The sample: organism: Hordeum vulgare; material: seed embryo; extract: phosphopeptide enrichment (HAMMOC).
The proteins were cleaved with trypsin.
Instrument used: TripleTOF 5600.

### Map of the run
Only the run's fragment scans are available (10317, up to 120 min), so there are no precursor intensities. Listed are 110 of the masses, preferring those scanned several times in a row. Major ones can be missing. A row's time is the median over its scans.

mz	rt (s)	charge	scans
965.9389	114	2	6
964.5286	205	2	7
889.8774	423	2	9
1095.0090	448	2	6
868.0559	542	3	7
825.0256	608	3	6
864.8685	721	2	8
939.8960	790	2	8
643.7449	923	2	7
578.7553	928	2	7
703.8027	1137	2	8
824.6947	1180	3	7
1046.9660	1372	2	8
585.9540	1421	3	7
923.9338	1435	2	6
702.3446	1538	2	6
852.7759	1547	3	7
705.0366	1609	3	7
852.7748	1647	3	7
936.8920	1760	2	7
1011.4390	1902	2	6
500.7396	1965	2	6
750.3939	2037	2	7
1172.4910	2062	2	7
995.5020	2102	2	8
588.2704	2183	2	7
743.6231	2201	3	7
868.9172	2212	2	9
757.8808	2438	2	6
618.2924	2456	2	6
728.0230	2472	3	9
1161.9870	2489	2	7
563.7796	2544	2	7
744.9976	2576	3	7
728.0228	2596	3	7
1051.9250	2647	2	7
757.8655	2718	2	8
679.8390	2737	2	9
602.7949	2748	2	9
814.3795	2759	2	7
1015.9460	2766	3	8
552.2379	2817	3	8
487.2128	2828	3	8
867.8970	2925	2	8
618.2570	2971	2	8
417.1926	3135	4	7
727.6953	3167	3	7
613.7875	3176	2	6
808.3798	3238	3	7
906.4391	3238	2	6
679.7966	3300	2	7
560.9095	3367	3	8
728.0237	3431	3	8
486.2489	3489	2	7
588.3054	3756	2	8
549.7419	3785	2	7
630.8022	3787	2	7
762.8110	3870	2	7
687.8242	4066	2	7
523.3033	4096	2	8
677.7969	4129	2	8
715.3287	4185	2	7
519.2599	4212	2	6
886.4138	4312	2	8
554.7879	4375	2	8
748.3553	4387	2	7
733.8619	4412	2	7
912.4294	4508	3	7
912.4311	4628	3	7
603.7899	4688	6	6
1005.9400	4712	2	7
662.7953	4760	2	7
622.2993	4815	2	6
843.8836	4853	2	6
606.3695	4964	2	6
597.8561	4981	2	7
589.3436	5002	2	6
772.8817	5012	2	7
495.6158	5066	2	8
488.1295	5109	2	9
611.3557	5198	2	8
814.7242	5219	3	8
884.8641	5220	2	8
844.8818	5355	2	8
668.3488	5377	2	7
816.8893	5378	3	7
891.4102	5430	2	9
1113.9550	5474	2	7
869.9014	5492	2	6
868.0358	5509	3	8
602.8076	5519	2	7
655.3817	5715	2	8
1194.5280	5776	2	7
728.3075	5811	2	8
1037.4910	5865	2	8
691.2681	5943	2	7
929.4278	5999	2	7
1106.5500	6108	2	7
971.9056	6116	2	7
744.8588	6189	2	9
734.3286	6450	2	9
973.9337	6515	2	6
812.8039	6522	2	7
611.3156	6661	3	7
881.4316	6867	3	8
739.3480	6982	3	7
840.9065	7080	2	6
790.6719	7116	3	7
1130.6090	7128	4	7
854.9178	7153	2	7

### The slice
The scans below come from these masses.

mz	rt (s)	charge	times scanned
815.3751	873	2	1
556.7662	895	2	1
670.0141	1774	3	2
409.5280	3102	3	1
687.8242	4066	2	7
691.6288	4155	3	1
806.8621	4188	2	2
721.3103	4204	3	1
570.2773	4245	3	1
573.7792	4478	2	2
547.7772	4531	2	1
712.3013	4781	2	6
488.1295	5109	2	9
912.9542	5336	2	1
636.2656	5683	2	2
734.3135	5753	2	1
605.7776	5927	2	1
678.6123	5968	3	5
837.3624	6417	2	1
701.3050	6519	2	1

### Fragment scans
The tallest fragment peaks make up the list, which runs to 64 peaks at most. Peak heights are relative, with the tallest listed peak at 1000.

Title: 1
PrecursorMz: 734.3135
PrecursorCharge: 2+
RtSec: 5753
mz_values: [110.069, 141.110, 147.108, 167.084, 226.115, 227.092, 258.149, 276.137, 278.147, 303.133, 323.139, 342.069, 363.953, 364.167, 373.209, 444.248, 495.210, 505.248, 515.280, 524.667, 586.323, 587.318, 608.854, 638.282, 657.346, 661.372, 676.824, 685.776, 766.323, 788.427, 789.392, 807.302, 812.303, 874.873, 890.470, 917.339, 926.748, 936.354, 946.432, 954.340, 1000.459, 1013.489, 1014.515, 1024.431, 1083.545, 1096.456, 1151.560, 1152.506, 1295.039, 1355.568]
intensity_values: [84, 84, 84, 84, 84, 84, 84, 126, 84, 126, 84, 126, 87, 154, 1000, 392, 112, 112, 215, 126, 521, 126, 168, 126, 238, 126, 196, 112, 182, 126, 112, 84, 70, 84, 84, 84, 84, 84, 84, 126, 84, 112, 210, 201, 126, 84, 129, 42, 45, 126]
Assigned peaks: y_3 = 373.209, y_4 = 444.248, y_5 = 515.280, y_6 = 586.323, y_7 = 657.346, y_10 = 1013.489, y_2-H2O = 258.149, int(SSS(ph)) = 342.069
Putative peptide: (ac)-ASSS(ph)PQMAAAAPEK, 0.75; (ac)-ASS(ph)SPQMAAAAPEK, 0.10; other, 0.15
Localization is not certain.

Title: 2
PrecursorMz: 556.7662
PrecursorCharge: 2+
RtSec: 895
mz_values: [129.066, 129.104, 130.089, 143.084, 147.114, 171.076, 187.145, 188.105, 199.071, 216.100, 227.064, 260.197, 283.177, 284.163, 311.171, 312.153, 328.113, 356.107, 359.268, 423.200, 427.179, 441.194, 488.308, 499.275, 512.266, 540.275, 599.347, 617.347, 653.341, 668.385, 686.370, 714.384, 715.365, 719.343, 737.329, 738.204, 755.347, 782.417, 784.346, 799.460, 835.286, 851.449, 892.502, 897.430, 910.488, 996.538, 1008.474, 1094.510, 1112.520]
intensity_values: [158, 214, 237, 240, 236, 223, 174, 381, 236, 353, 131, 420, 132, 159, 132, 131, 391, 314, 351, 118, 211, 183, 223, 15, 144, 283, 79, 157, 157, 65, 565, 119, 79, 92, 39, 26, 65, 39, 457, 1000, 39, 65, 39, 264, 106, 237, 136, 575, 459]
Assigned peaks: y_1 = 147.114, y_2 = 260.197, y_3 = 359.268, y_4 = 488.308, y_5 = 617.347, y_6 = 784.346, y_7 = 897.430, b_2 = 216.100, y_5-H2O = 599.347, y_6-H3PO4 = 686.370, y_7-H3PO4 = 799.460, b_2-NH3 = 199.071, b_3-H2O = 311.171, b_3-NH3 = 312.153, b_7-H3PO4 = 755.347, a_2 = 188.105, p = 1112.520
Putative peptide: NTLS(ph)EEVLK, 0.99

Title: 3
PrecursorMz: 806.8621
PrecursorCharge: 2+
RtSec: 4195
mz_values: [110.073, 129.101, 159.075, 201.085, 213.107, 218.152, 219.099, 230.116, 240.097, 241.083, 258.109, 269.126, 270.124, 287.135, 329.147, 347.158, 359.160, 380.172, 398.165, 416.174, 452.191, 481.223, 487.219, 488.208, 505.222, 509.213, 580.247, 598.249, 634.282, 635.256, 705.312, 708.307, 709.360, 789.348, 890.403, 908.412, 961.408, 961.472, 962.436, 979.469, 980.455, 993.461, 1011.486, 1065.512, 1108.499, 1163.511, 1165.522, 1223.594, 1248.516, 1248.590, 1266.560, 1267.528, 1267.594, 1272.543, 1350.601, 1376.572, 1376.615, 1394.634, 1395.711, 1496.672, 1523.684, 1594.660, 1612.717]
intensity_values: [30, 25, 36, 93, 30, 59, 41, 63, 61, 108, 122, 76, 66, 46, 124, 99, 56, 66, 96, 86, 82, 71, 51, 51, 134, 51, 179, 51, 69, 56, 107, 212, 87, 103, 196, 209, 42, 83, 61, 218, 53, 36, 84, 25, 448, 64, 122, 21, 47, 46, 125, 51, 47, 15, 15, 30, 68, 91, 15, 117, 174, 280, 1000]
Assigned peaks: y_2 = 219.099, y_3 = 347.158, y_5 = 505.222, y_7 = 705.312, b_5 = 452.191, b_6 = 509.213, b_7 = 580.247, b_8 = 708.307, b_10 = 908.412, b_11 = 979.469, b_12 = 1108.499, b_13 = 1165.522, b_14 = 1266.560, b_15 = 1394.634, b_16 = 1523.684, y_2-H2O = 201.085, y_3-H2O = 329.147, y_5-H2O = 487.219, y_5-NH3 = 488.208, b_10-H2O = 890.403, b_11-NH3 = 962.436, b_11-H2O^2+ = 481.223, b_15-H2O = 1376.615, a_2 = 159.075, p = 1612.717, int(TQ) = 230.116, int(QE-H2O) = 240.097, int(QE) = 258.109, int(GTQ-H2O) = 269.126, int(GTQ) = 287.135, int(TQE) = 359.160, imm H = 110.073
Putative peptide: DAGAHGAQVTAEGTQEA, 0.99

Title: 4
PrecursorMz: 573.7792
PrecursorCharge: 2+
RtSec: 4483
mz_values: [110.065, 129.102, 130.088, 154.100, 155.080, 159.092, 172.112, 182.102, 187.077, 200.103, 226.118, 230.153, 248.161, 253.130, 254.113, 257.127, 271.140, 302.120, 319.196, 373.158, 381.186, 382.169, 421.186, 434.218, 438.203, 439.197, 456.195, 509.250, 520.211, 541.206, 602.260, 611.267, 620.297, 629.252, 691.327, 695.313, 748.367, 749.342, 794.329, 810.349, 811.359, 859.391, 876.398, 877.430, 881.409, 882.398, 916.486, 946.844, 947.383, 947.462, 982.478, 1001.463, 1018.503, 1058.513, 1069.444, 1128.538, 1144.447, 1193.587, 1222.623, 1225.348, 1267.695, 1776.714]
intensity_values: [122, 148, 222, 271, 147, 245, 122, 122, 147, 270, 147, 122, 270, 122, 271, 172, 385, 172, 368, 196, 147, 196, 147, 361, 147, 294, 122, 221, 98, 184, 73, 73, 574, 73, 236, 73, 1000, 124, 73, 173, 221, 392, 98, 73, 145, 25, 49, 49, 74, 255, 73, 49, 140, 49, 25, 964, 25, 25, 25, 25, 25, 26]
Assigned peaks: y_2 = 248.161, y_3 = 319.196, y_4 = 434.218, y_5 = 620.297, y_7 = 748.367, y_9 = 947.462, y_10 = 1018.503, b_2 = 200.103, b_3 = 271.140, y_1-H2O = 129.102, y_1-NH3 = 130.088, y_2-H2O = 230.153, y_8-NH3 = 859.391, y_10-NH3 = 1001.463, b_3-H2O = 253.130, b_3-NH3 = 254.113, b_4-H2O = 381.186, b_4-NH3 = 382.169, b_5-H2O = 438.203, b_5-NH3 = 439.197, b_6-H2O = 509.250, b_7-H2O = 695.313, b_8-H2O = 810.349, imm W = 159.092
Putative peptide: QAAQGAWDATK, 0.99

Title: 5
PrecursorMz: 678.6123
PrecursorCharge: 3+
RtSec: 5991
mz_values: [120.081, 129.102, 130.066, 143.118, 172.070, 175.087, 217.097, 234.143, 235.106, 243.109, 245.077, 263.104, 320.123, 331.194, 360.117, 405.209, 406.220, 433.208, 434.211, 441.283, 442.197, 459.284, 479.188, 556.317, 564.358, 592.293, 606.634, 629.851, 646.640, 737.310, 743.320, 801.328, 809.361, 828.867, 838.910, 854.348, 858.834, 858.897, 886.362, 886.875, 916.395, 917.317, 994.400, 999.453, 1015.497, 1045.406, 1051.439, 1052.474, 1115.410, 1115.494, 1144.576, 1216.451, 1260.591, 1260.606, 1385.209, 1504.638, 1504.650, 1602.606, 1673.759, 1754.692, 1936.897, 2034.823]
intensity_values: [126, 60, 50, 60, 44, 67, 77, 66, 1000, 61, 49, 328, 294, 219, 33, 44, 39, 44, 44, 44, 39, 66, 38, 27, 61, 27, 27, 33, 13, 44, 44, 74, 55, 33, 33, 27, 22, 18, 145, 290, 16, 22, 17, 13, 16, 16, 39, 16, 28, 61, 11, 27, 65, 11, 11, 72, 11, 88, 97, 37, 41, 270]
Assigned peaks: y_2 = 234.143, y_3 = 331.194, y_4 = 459.284, y_13^2+ = 801.328, y_15^2+ = 886.362, b_2 = 263.104, b_3 = 320.123, b_4 = 433.208, y_1-H2O = 129.102, y_4-H2O = 441.283, y_5-H2O = 556.317, y_9-H3PO4 = 1015.497, y_15-H3PO4 = 1673.759, y_15-NH3 = 1754.692, a_2 = 235.106, a_4 = 405.209, int(ED) = 245.077, imm F = 120.081
Putative peptide: DFGLEDDES(ph)DKEDKPSK, 0.90

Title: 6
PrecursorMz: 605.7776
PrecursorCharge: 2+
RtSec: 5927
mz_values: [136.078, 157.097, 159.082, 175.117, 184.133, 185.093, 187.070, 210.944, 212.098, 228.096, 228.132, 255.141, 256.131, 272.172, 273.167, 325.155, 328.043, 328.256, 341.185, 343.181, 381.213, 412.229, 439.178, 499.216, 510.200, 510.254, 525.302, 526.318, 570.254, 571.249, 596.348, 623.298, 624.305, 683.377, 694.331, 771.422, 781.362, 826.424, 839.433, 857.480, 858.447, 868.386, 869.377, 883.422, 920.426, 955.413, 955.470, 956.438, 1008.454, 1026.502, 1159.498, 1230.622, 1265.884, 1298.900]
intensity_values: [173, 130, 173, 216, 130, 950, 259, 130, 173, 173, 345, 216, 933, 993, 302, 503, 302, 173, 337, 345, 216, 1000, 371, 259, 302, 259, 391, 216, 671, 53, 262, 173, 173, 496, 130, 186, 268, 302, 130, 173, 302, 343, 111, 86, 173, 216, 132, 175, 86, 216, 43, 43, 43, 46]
Assigned peaks: y_1 = 175.117, y_2 = 272.172, y_3 = 439.178, y_4 = 510.200, y_5 = 623.298, y_6 = 694.331, y_7 = 781.362, y_8 = 868.386, y_9 = 955.413, b_2 = 185.093, b_3 = 256.131, y_2-NH3 = 255.141, y_4-H3PO4 = 412.229, y_6-H3PO4 = 596.348, y_7-H3PO4 = 683.377, y_10-H2O = 1008.454, b_4-H2O = 325.155, b_6-H2O = 499.216, b_7-H2O = 570.254, a_2 = 157.097, a_3 = 228.132
Putative peptide: (ac)-AAASSSALAS(ph)PR, 0.99

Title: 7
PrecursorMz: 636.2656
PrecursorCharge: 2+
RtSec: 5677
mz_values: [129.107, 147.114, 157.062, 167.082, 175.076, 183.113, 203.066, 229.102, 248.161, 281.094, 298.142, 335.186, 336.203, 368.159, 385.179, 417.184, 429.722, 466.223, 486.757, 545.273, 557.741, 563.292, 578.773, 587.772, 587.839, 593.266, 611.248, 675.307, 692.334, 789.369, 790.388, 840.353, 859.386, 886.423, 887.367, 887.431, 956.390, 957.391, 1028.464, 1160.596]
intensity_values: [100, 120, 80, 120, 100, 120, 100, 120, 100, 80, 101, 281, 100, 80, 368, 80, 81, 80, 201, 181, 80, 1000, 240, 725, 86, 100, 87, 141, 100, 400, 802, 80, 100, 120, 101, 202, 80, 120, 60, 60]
Assigned peaks: y_1 = 147.114, y_2 = 248.161, y_3 = 335.186, y_5 = 563.292, y_6 = 692.334, y_7 = 789.369, y_8 = 956.390, b_2 = 203.066, y_5-H2O = 545.273, y_6-NH3 = 675.307, b_3-H2O = 298.142, b_4-H3PO4 = 385.179, int(PM) = 229.102, int(LS(ph)) = 281.094, int(PMST) = 417.184
Putative peptide: SDLS(ph)PEPMSTK, 0.98

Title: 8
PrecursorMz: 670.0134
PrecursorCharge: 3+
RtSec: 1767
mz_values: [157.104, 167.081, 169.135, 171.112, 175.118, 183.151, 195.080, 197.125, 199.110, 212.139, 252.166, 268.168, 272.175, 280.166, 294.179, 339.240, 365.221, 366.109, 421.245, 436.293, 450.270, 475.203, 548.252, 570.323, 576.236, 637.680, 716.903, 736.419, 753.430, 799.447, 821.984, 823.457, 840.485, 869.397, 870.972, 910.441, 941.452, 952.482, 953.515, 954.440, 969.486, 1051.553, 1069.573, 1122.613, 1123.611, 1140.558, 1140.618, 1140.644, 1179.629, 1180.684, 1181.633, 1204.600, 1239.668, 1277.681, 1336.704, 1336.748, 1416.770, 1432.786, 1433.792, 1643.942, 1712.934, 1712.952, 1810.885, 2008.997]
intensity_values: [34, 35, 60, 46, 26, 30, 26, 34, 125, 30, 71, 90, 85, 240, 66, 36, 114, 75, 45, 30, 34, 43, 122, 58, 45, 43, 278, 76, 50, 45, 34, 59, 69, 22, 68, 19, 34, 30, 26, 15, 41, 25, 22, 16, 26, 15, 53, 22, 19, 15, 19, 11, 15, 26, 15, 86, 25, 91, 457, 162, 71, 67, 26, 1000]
Assigned peaks: y_1 = 175.118, y_2 = 272.175, y_6 = 753.430, y_7 = 840.485, y_10^2+ = 570.323, y_13 = 1432.786, y_13^2+ = 716.903, y_15^2+ = 821.984, b_2 = 199.110, b_3 = 366.109, b_5 = 576.236, y_6-NH3 = 736.419, y_7-NH3 = 823.457, y_8-NH3 = 952.482, y_9-NH3 = 1051.553, y_10-NH3 = 1122.613, a_2 = 171.112, a_5 = 548.252, int(PVA) = 268.168, int(PPVA) = 365.221
Putative peptide: TPS(ph)PIPPVAVESPVERPR, 0.85; other, 0.15

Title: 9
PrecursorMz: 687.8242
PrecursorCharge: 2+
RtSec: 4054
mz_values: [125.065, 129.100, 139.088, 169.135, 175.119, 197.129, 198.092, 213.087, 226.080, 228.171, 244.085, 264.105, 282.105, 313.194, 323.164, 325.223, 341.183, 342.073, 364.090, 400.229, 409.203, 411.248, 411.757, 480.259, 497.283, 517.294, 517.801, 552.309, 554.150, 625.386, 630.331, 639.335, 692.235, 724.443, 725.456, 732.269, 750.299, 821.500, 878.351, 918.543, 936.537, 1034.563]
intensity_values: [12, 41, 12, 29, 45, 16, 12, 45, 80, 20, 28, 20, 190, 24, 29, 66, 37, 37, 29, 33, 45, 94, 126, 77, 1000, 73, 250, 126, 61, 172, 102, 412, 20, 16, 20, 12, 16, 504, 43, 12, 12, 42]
Assigned peaks: y_1 = 175.119, y_3 = 400.229, y_4 = 497.283, y_5 = 625.386, y_6 = 724.443, y_7 = 821.500, y_7^2+ = 411.248, y_8 = 936.537, y_9^2+ = 517.294, b_3 = 342.073, b_5 = 554.150, b_8 = 878.351, y_4-NH3 = 480.259, b_7-H2O = 732.269, int(PV-CO) = 169.135, int(PV) = 197.129, int(PD) = 213.087, int(VK) = 228.171, int(PVK) = 325.223
Putative peptide: S(ph)SSPDPVKPPQR, 0.50; SS(ph)SPDPVKPPQR, 0.25; SSS(ph)PDPVKPPQR, 0.20
Localization is not certain.

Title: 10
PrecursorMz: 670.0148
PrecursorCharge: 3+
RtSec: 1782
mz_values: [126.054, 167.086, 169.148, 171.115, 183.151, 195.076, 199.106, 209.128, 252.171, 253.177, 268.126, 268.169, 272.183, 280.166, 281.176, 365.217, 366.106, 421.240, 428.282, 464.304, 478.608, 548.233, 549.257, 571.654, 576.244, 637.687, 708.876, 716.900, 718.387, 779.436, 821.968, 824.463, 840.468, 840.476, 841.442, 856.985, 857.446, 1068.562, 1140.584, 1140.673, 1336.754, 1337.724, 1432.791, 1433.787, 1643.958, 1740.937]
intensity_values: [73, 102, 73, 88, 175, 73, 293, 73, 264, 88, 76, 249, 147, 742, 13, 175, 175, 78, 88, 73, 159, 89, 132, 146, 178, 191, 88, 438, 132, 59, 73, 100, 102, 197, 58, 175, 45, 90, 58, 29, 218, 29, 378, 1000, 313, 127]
Same precursor as scan 8 and at about the same time. The peaks in common include that scan's b_2, b_3, b_5, y_7, y_13, y_13^2+ and y_15^2+.
Assigned peaks: y_7 = 840.468, y_13 = 1432.791, y_13^2+ = 716.900, y_15^2+ = 821.968, b_2 = 199.106, b_3 = 366.106, b_5 = 576.244, b_3-H3PO4 = 268.126, a_2 = 171.115, int(PPVA) = 365.217
Putative peptide: TPS(ph)PIPPVAVESPVERPR, 0.85; T(ph)PSPIPPVAVESPVERPR, 0.05
Localization is not certain.

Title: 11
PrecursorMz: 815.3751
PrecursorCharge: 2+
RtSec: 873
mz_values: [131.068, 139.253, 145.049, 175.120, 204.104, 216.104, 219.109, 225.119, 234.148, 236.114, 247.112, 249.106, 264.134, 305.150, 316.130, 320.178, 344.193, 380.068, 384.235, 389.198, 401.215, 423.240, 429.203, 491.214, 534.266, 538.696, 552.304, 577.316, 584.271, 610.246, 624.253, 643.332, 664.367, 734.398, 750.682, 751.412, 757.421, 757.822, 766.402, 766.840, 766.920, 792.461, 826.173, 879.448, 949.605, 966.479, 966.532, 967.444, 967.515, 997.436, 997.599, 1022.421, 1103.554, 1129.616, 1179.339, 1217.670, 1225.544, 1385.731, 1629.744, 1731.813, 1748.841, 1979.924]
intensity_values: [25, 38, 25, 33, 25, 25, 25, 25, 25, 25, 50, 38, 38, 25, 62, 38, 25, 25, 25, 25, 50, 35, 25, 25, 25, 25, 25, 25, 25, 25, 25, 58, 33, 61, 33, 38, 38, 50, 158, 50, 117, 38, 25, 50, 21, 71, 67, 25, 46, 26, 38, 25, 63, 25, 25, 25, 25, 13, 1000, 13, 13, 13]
Assigned peaks: y_1 = 175.120, y_3 = 423.240, y_5 = 664.367, y_9 = 1103.554, b_2 = 247.112, y_11-H3PO4^2+ = 643.332, b_3-H3PO4 = 316.130, p-H3PO4^2+ = 766.402, p = 1629.744
Putative peptide: M(ox)VS(ph)IHSSQQIFTR, 0.90

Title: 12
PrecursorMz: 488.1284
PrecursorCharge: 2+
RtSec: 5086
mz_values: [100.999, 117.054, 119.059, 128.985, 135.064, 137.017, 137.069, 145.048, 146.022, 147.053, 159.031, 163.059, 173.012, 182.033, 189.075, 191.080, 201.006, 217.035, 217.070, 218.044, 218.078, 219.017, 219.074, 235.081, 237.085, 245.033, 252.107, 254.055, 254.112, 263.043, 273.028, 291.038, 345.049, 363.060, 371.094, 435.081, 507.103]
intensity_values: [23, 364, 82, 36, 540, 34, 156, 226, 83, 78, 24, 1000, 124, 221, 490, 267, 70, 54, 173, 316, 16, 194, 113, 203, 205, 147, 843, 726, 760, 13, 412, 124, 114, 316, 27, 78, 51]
Assigned peaks: nothing assigned
Putative peptide: no confident match

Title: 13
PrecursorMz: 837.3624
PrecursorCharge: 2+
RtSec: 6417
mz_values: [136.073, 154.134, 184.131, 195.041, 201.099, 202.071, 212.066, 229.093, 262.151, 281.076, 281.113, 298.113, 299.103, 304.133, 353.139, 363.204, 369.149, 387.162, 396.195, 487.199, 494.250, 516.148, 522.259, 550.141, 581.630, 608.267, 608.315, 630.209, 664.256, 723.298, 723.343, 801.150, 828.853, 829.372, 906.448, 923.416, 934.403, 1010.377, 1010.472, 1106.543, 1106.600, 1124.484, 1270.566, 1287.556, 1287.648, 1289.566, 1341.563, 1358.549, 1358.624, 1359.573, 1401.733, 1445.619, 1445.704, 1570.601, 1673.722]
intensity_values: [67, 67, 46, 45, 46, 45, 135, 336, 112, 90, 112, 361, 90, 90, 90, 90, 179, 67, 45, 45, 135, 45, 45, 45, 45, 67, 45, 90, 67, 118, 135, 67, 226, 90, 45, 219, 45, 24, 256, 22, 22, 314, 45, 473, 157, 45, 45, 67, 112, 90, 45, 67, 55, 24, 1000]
Assigned peaks: y_2 = 262.151, y_3 = 363.204, y_6 = 723.298, y_8 = 923.416, y_9 = 1010.472, y_10 = 1124.484, y_11 = 1287.556, y_12 = 1358.624, y_13 = 1445.619, b_2 = 229.093, b_4 = 387.162, b_6 = 664.256, y_12-NH3 = 1341.563, b_2-NH3 = 212.066, b_3-H2O = 298.113, b_3-NH3 = 299.103, b_4-H2O = 369.149, b_9-NH3 = 934.403, a_2 = 201.099, p-NH3^2+ = 828.853, p = 1673.722, imm Y = 136.073
Putative peptide: NNSAYNSSIDNMTSR, 0.99

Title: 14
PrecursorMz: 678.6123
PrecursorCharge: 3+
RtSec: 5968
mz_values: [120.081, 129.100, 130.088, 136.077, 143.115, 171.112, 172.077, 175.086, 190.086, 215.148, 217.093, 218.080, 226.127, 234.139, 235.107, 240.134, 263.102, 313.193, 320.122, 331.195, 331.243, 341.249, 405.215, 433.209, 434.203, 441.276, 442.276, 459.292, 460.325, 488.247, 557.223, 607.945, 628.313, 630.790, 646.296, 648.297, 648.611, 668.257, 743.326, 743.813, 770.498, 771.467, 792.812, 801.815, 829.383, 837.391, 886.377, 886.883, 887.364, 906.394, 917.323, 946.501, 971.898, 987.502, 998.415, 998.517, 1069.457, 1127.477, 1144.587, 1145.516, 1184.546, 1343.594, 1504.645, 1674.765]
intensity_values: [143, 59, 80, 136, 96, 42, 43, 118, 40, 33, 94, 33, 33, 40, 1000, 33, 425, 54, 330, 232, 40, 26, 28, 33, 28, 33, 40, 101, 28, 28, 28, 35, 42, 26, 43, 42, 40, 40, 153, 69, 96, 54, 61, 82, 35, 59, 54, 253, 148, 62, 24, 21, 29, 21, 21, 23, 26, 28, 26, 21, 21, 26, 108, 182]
The same precursor as scan 5 and at about the same time. Recurring here: scan 5's b_2, b_3, b_4, y_3, y_4 and y_15^2+.
Assigned peaks: y_3 = 331.195, y_4 = 459.292, y_8 = 946.501, y_15^2+ = 886.377, b_2 = 263.102, b_3 = 320.122, b_4 = 433.209, y_1-NH3 = 130.088, y_3-H2O = 313.193, y_4-H2O = 441.276, y_13-NH3^2+ = 792.812, y_15-H3PO4^2+ = 837.391, a_2 = 235.107, a_4 = 405.215, int(GL) = 171.112, imm F = 120.081
Putative peptide: DFGLEDDES(ph)DKEDKPSK, 0.90

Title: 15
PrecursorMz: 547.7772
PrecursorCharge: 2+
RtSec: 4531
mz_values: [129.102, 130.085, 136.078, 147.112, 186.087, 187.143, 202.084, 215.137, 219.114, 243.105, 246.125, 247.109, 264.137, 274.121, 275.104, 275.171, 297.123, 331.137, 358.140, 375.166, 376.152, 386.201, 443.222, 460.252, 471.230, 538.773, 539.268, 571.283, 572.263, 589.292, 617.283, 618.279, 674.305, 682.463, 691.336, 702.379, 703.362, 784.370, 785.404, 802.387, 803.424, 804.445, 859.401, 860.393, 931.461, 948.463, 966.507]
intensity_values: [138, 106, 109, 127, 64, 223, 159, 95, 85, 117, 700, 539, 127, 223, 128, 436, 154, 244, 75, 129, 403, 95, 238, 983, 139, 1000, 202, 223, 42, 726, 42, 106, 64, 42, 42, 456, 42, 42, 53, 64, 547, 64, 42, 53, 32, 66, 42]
Assigned peaks: y_1 = 147.112, y_3 = 275.171, y_5 = 460.252, y_6 = 589.292, y_7 = 702.379, y_8 = 803.424, y_1-H2O = 129.102, y_1-NH3 = 130.085, y_4-NH3 = 386.201, y_5-NH3 = 443.222, y_6-H2O = 571.283, y_6-NH3 = 572.263, y_8-H2O = 785.404, b_2-H2O = 274.121, b_2-NH3 = 275.104, b_3-H2O = 375.166, b_3-NH3 = 376.152, b_5-NH3 = 618.279, b_6-H2O = 674.305, b_8-H2O = 859.401, a_2 = 264.137, p-H2O^2+ = 538.773, p-NH3^2+ = 539.268, int(GQ) = 186.087, int(TL-CO) = 187.143, int(TL) = 215.137, imm Y = 136.078
Putative peptide: QYTLEGQGAK, 0.99

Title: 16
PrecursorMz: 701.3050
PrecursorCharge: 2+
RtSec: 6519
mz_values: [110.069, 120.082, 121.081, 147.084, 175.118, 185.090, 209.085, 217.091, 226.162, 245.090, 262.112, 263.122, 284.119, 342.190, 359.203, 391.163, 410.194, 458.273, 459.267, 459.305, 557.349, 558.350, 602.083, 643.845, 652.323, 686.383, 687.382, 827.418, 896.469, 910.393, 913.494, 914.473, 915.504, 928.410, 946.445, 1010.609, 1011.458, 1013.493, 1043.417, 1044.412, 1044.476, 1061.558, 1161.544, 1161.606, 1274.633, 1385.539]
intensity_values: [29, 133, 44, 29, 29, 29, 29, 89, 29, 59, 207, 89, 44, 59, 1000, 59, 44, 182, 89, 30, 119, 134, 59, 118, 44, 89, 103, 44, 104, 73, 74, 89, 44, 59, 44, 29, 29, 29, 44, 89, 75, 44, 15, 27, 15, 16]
Assigned peaks: y_1 = 175.118, y_3 = 359.203, y_4 = 458.273, y_5 = 557.349, y_6 = 686.383, y_9 = 1011.458, b_3 = 391.163, b_9 = 1043.417, y_8-NH3 = 827.418, b_2-NH3 = 245.090, p-H3PO4^2+ = 652.323, int(PS) = 185.090, imm F = 120.082
Putative peptide: FNES(ph)SAEVVPSR, 0.60; FNESS(ph)AEVVPSR, 0.40
Localization is not certain.

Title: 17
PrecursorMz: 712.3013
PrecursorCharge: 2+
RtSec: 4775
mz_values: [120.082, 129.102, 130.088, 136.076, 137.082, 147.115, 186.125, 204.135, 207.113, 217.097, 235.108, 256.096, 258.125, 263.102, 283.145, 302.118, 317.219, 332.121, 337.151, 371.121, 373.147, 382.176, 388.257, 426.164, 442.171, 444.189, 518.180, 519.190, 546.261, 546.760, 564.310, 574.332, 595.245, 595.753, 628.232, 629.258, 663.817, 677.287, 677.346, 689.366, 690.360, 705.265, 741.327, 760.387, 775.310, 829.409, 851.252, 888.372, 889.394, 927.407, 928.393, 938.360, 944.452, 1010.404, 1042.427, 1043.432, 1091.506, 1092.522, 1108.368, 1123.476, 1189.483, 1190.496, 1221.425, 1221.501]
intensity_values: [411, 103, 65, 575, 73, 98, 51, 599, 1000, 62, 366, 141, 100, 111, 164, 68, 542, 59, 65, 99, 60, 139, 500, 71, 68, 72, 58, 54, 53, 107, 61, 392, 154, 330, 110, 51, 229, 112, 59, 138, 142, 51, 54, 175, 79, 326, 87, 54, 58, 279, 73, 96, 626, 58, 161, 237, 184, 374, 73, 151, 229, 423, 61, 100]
Assigned peaks: y_1 = 147.115, y_2 = 204.135, y_3 = 317.219, y_4 = 388.257, y_5 = 574.332, y_6 = 689.366, y_7 = 760.387, y_8 = 927.407, y_9 = 1042.427, y_10 = 1189.483, y_10^2+ = 595.245, b_2 = 235.108, b_3 = 382.176, y_1-H2O = 129.102, y_1-NH3 = 130.088, y_2-H2O = 186.125, y_8-H3PO4 = 829.409, y_9-H3PO4 = 944.452, y_10-H3PO4 = 1091.506, y_10-H3PO4^2+ = 546.261, b_2-H2O = 217.097, b_8-H3PO4 = 938.360, a_2 = 207.113, int(WA) = 258.125, int(FD) = 263.102, int(YFD) = 426.164, int(ADWA) = 444.189, imm F = 120.082, imm Y = 136.076
Putative peptide: AYFDS(ph)ADWALGK, 0.99

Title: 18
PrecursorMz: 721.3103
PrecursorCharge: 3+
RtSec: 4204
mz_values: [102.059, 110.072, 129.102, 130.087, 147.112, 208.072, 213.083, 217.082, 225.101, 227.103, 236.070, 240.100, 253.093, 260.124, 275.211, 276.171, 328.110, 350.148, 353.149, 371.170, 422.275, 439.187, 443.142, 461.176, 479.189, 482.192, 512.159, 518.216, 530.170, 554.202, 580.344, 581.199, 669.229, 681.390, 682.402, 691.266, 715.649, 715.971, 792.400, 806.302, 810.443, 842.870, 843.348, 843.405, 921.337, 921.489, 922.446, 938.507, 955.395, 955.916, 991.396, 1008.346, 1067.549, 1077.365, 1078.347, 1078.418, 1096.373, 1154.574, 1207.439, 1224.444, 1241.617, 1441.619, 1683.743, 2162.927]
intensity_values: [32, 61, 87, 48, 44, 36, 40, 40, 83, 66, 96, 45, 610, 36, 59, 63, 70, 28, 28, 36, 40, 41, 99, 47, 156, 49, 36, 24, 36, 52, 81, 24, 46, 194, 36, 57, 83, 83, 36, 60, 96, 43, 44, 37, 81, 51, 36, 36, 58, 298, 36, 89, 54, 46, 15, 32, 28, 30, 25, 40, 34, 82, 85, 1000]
Assigned peaks: y_1 = 147.112, y_2 = 275.211, y_3 = 422.275, y_5 = 580.344, y_6 = 681.390, y_7 = 810.443, y_8 = 938.507, y_9 = 1067.549, y_10 = 1154.574, y_11 = 1241.617, y_15 = 1683.743, b_2 = 253.093, b_3 = 350.148, b_4 = 479.189, b_4^2+ = 240.100, b_6 = 691.266, b_7 = 806.302, b_8 = 921.337, b_9 = 1008.346, b_11 = 1224.444, y_1-H2O = 129.102, y_1-NH3 = 130.087, y_8-NH3 = 921.489, b_4-H2O = 461.176, b_10-H2O = 1077.365, a_2 = 225.101, p-NH3^3+ = 715.649, int(SE) = 217.082, int(PE) = 227.103, int(TGT) = 260.124, int(FK) = 276.171, int(PEPD) = 439.187, int(PDDD) = 443.142, imm H = 110.072
Putative peptide: DHPEPDDDSSEQETGTFKK, 0.99

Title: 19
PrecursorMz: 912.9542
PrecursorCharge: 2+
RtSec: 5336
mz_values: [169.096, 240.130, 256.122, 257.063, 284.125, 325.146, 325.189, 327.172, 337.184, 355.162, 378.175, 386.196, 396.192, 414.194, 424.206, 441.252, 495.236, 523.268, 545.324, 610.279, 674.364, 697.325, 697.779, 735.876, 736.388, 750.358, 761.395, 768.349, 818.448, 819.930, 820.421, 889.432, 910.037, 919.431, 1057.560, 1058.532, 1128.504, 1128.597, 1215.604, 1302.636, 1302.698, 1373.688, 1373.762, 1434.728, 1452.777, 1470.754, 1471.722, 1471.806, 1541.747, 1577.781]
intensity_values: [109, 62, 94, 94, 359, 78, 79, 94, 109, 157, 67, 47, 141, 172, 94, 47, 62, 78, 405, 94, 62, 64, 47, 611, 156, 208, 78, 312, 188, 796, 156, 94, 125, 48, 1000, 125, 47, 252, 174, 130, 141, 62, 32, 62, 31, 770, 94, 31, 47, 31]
Assigned peaks: y_5 = 545.324, y_6 = 674.364, y_7 = 761.395, y_11 = 1057.560, y_12 = 1128.597, y_13 = 1215.604, y_14 = 1302.636, y_15 = 1373.688, y_16 = 1470.754, y_16^2+ = 735.876, y_18^2+ = 819.930, b_3 = 284.125, b_4 = 355.162, b_7 = 610.279, b_8 = 697.325, b_9 = 768.349, int(AP) = 169.096, int(APAP) = 337.184
Putative peptide: DAPAPASSAPAAGSEPTVTK, 0.99

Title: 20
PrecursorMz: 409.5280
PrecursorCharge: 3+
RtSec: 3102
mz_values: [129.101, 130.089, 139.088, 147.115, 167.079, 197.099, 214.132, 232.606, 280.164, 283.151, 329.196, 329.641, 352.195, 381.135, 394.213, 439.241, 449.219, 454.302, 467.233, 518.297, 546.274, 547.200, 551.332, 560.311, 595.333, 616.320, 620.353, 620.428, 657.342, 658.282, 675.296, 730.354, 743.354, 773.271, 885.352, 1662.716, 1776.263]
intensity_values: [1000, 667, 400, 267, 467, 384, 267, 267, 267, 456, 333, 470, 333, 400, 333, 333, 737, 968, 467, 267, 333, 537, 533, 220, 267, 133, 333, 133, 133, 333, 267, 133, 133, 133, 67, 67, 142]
Assigned peaks: y_1 = 147.115, y_4 = 454.302, y_7 = 885.352, b_6 = 773.271, y_1-H2O = 129.101, b_6-H3PO4 = 675.296
Putative peptide: KGRS(ph)PS(ph)PPLK, 0.90

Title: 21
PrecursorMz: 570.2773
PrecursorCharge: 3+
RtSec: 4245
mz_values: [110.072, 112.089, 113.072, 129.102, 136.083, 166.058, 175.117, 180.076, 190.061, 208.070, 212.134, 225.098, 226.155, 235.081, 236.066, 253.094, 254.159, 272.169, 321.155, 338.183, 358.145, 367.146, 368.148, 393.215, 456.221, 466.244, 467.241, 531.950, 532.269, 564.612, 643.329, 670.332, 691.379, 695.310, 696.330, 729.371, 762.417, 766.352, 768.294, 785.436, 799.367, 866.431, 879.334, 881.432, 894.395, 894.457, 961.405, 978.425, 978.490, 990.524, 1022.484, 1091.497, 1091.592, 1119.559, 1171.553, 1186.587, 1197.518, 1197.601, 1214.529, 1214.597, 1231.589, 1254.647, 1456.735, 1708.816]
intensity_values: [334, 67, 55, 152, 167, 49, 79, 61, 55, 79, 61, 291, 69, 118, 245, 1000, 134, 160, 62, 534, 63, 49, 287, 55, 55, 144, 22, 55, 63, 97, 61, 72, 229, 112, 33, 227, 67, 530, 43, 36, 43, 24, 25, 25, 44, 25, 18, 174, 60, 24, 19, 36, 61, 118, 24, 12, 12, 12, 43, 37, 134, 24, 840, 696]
Assigned peaks: y_1 = 175.117, y_2 = 338.183, y_5 = 695.310, y_6 = 766.352, y_8 = 978.425, y_10 = 1231.589, y_12 = 1456.735, b_2 = 253.094, y_2-NH3 = 321.155, y_8-NH3 = 961.405, b_2-H2O = 235.081, a_2 = 225.098, p-NH3^3+ = 564.612, p = 1708.816, int(PK) = 226.155, int(PR) = 254.159, int(PME) = 358.145, imm H = 110.072
Putative peptide: DHPKPRPDAPMEYR, 0.99

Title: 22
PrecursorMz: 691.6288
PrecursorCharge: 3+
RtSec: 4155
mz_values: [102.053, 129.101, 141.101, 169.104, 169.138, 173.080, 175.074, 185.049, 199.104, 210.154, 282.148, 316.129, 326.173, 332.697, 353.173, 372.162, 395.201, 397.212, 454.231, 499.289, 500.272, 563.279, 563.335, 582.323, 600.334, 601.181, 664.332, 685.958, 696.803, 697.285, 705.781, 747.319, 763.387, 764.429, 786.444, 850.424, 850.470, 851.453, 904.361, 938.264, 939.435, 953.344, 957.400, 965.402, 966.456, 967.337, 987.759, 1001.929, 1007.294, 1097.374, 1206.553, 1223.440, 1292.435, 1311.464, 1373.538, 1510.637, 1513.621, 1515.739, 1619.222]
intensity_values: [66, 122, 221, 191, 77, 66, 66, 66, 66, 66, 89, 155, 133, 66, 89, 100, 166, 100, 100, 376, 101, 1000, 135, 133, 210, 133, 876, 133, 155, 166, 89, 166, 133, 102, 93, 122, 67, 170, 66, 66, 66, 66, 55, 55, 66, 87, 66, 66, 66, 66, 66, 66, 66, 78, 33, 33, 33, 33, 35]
Assigned peaks: y_3 = 395.201, y_5 = 563.279, y_5^2+ = 282.148, y_6 = 664.332, y_7 = 763.387, y_8 = 850.424, b_4 = 397.212, b_11 = 1223.440, y_1-H2O = 129.101, y_5-CH4SO = 499.289, y_6-CH4SO = 600.334, b_8-H2O = 904.361, a_2 = 141.101, p-NH3^3+ = 685.958, int(PAM(ox)) = 316.129
Putative peptide: APVEKDS(ph)DGEDSVTPAM(ox)TK, 0.90

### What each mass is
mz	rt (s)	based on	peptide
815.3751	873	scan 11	M(ox)VS(ph)IHSSQQIFTR
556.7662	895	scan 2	NTLS(ph)EEVLK
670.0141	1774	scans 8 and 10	TPS(ph)PIPPVAVESPVERPR
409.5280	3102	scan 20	KGRS(ph)PS(ph)PPLK
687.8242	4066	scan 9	S(ph)SSPDPVKPPQR (site uncertain)
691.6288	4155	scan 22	APVEKDS(ph)DGEDSVTPAM(ox)TK
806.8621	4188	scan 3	DAGAHGAQVTAEGTQEA
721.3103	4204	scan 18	DHPEPDDDSSEQETGTFKK
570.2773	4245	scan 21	DHPKPRPDAPMEYR
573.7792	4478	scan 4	QAAQGAWDATK
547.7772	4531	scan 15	QYTLEGQGAK
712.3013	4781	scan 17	AYFDS(ph)ADWALGK
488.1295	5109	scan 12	unassigned
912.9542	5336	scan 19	DAPAPASSAPAAGSEPTVTK
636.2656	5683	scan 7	SDLS(ph)PEPMSTK
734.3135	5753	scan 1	(ac)-ASSS(ph)PQMAAAAPEK (site uncertain)
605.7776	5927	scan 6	(ac)-AAASSSALAS(ph)PR
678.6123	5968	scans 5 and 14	DFGLEDDES(ph)DKEDKPSK
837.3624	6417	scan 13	NNSAYNSSIDNMTSR
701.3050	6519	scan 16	FNES(ph)SAEVVPSR (site uncertain)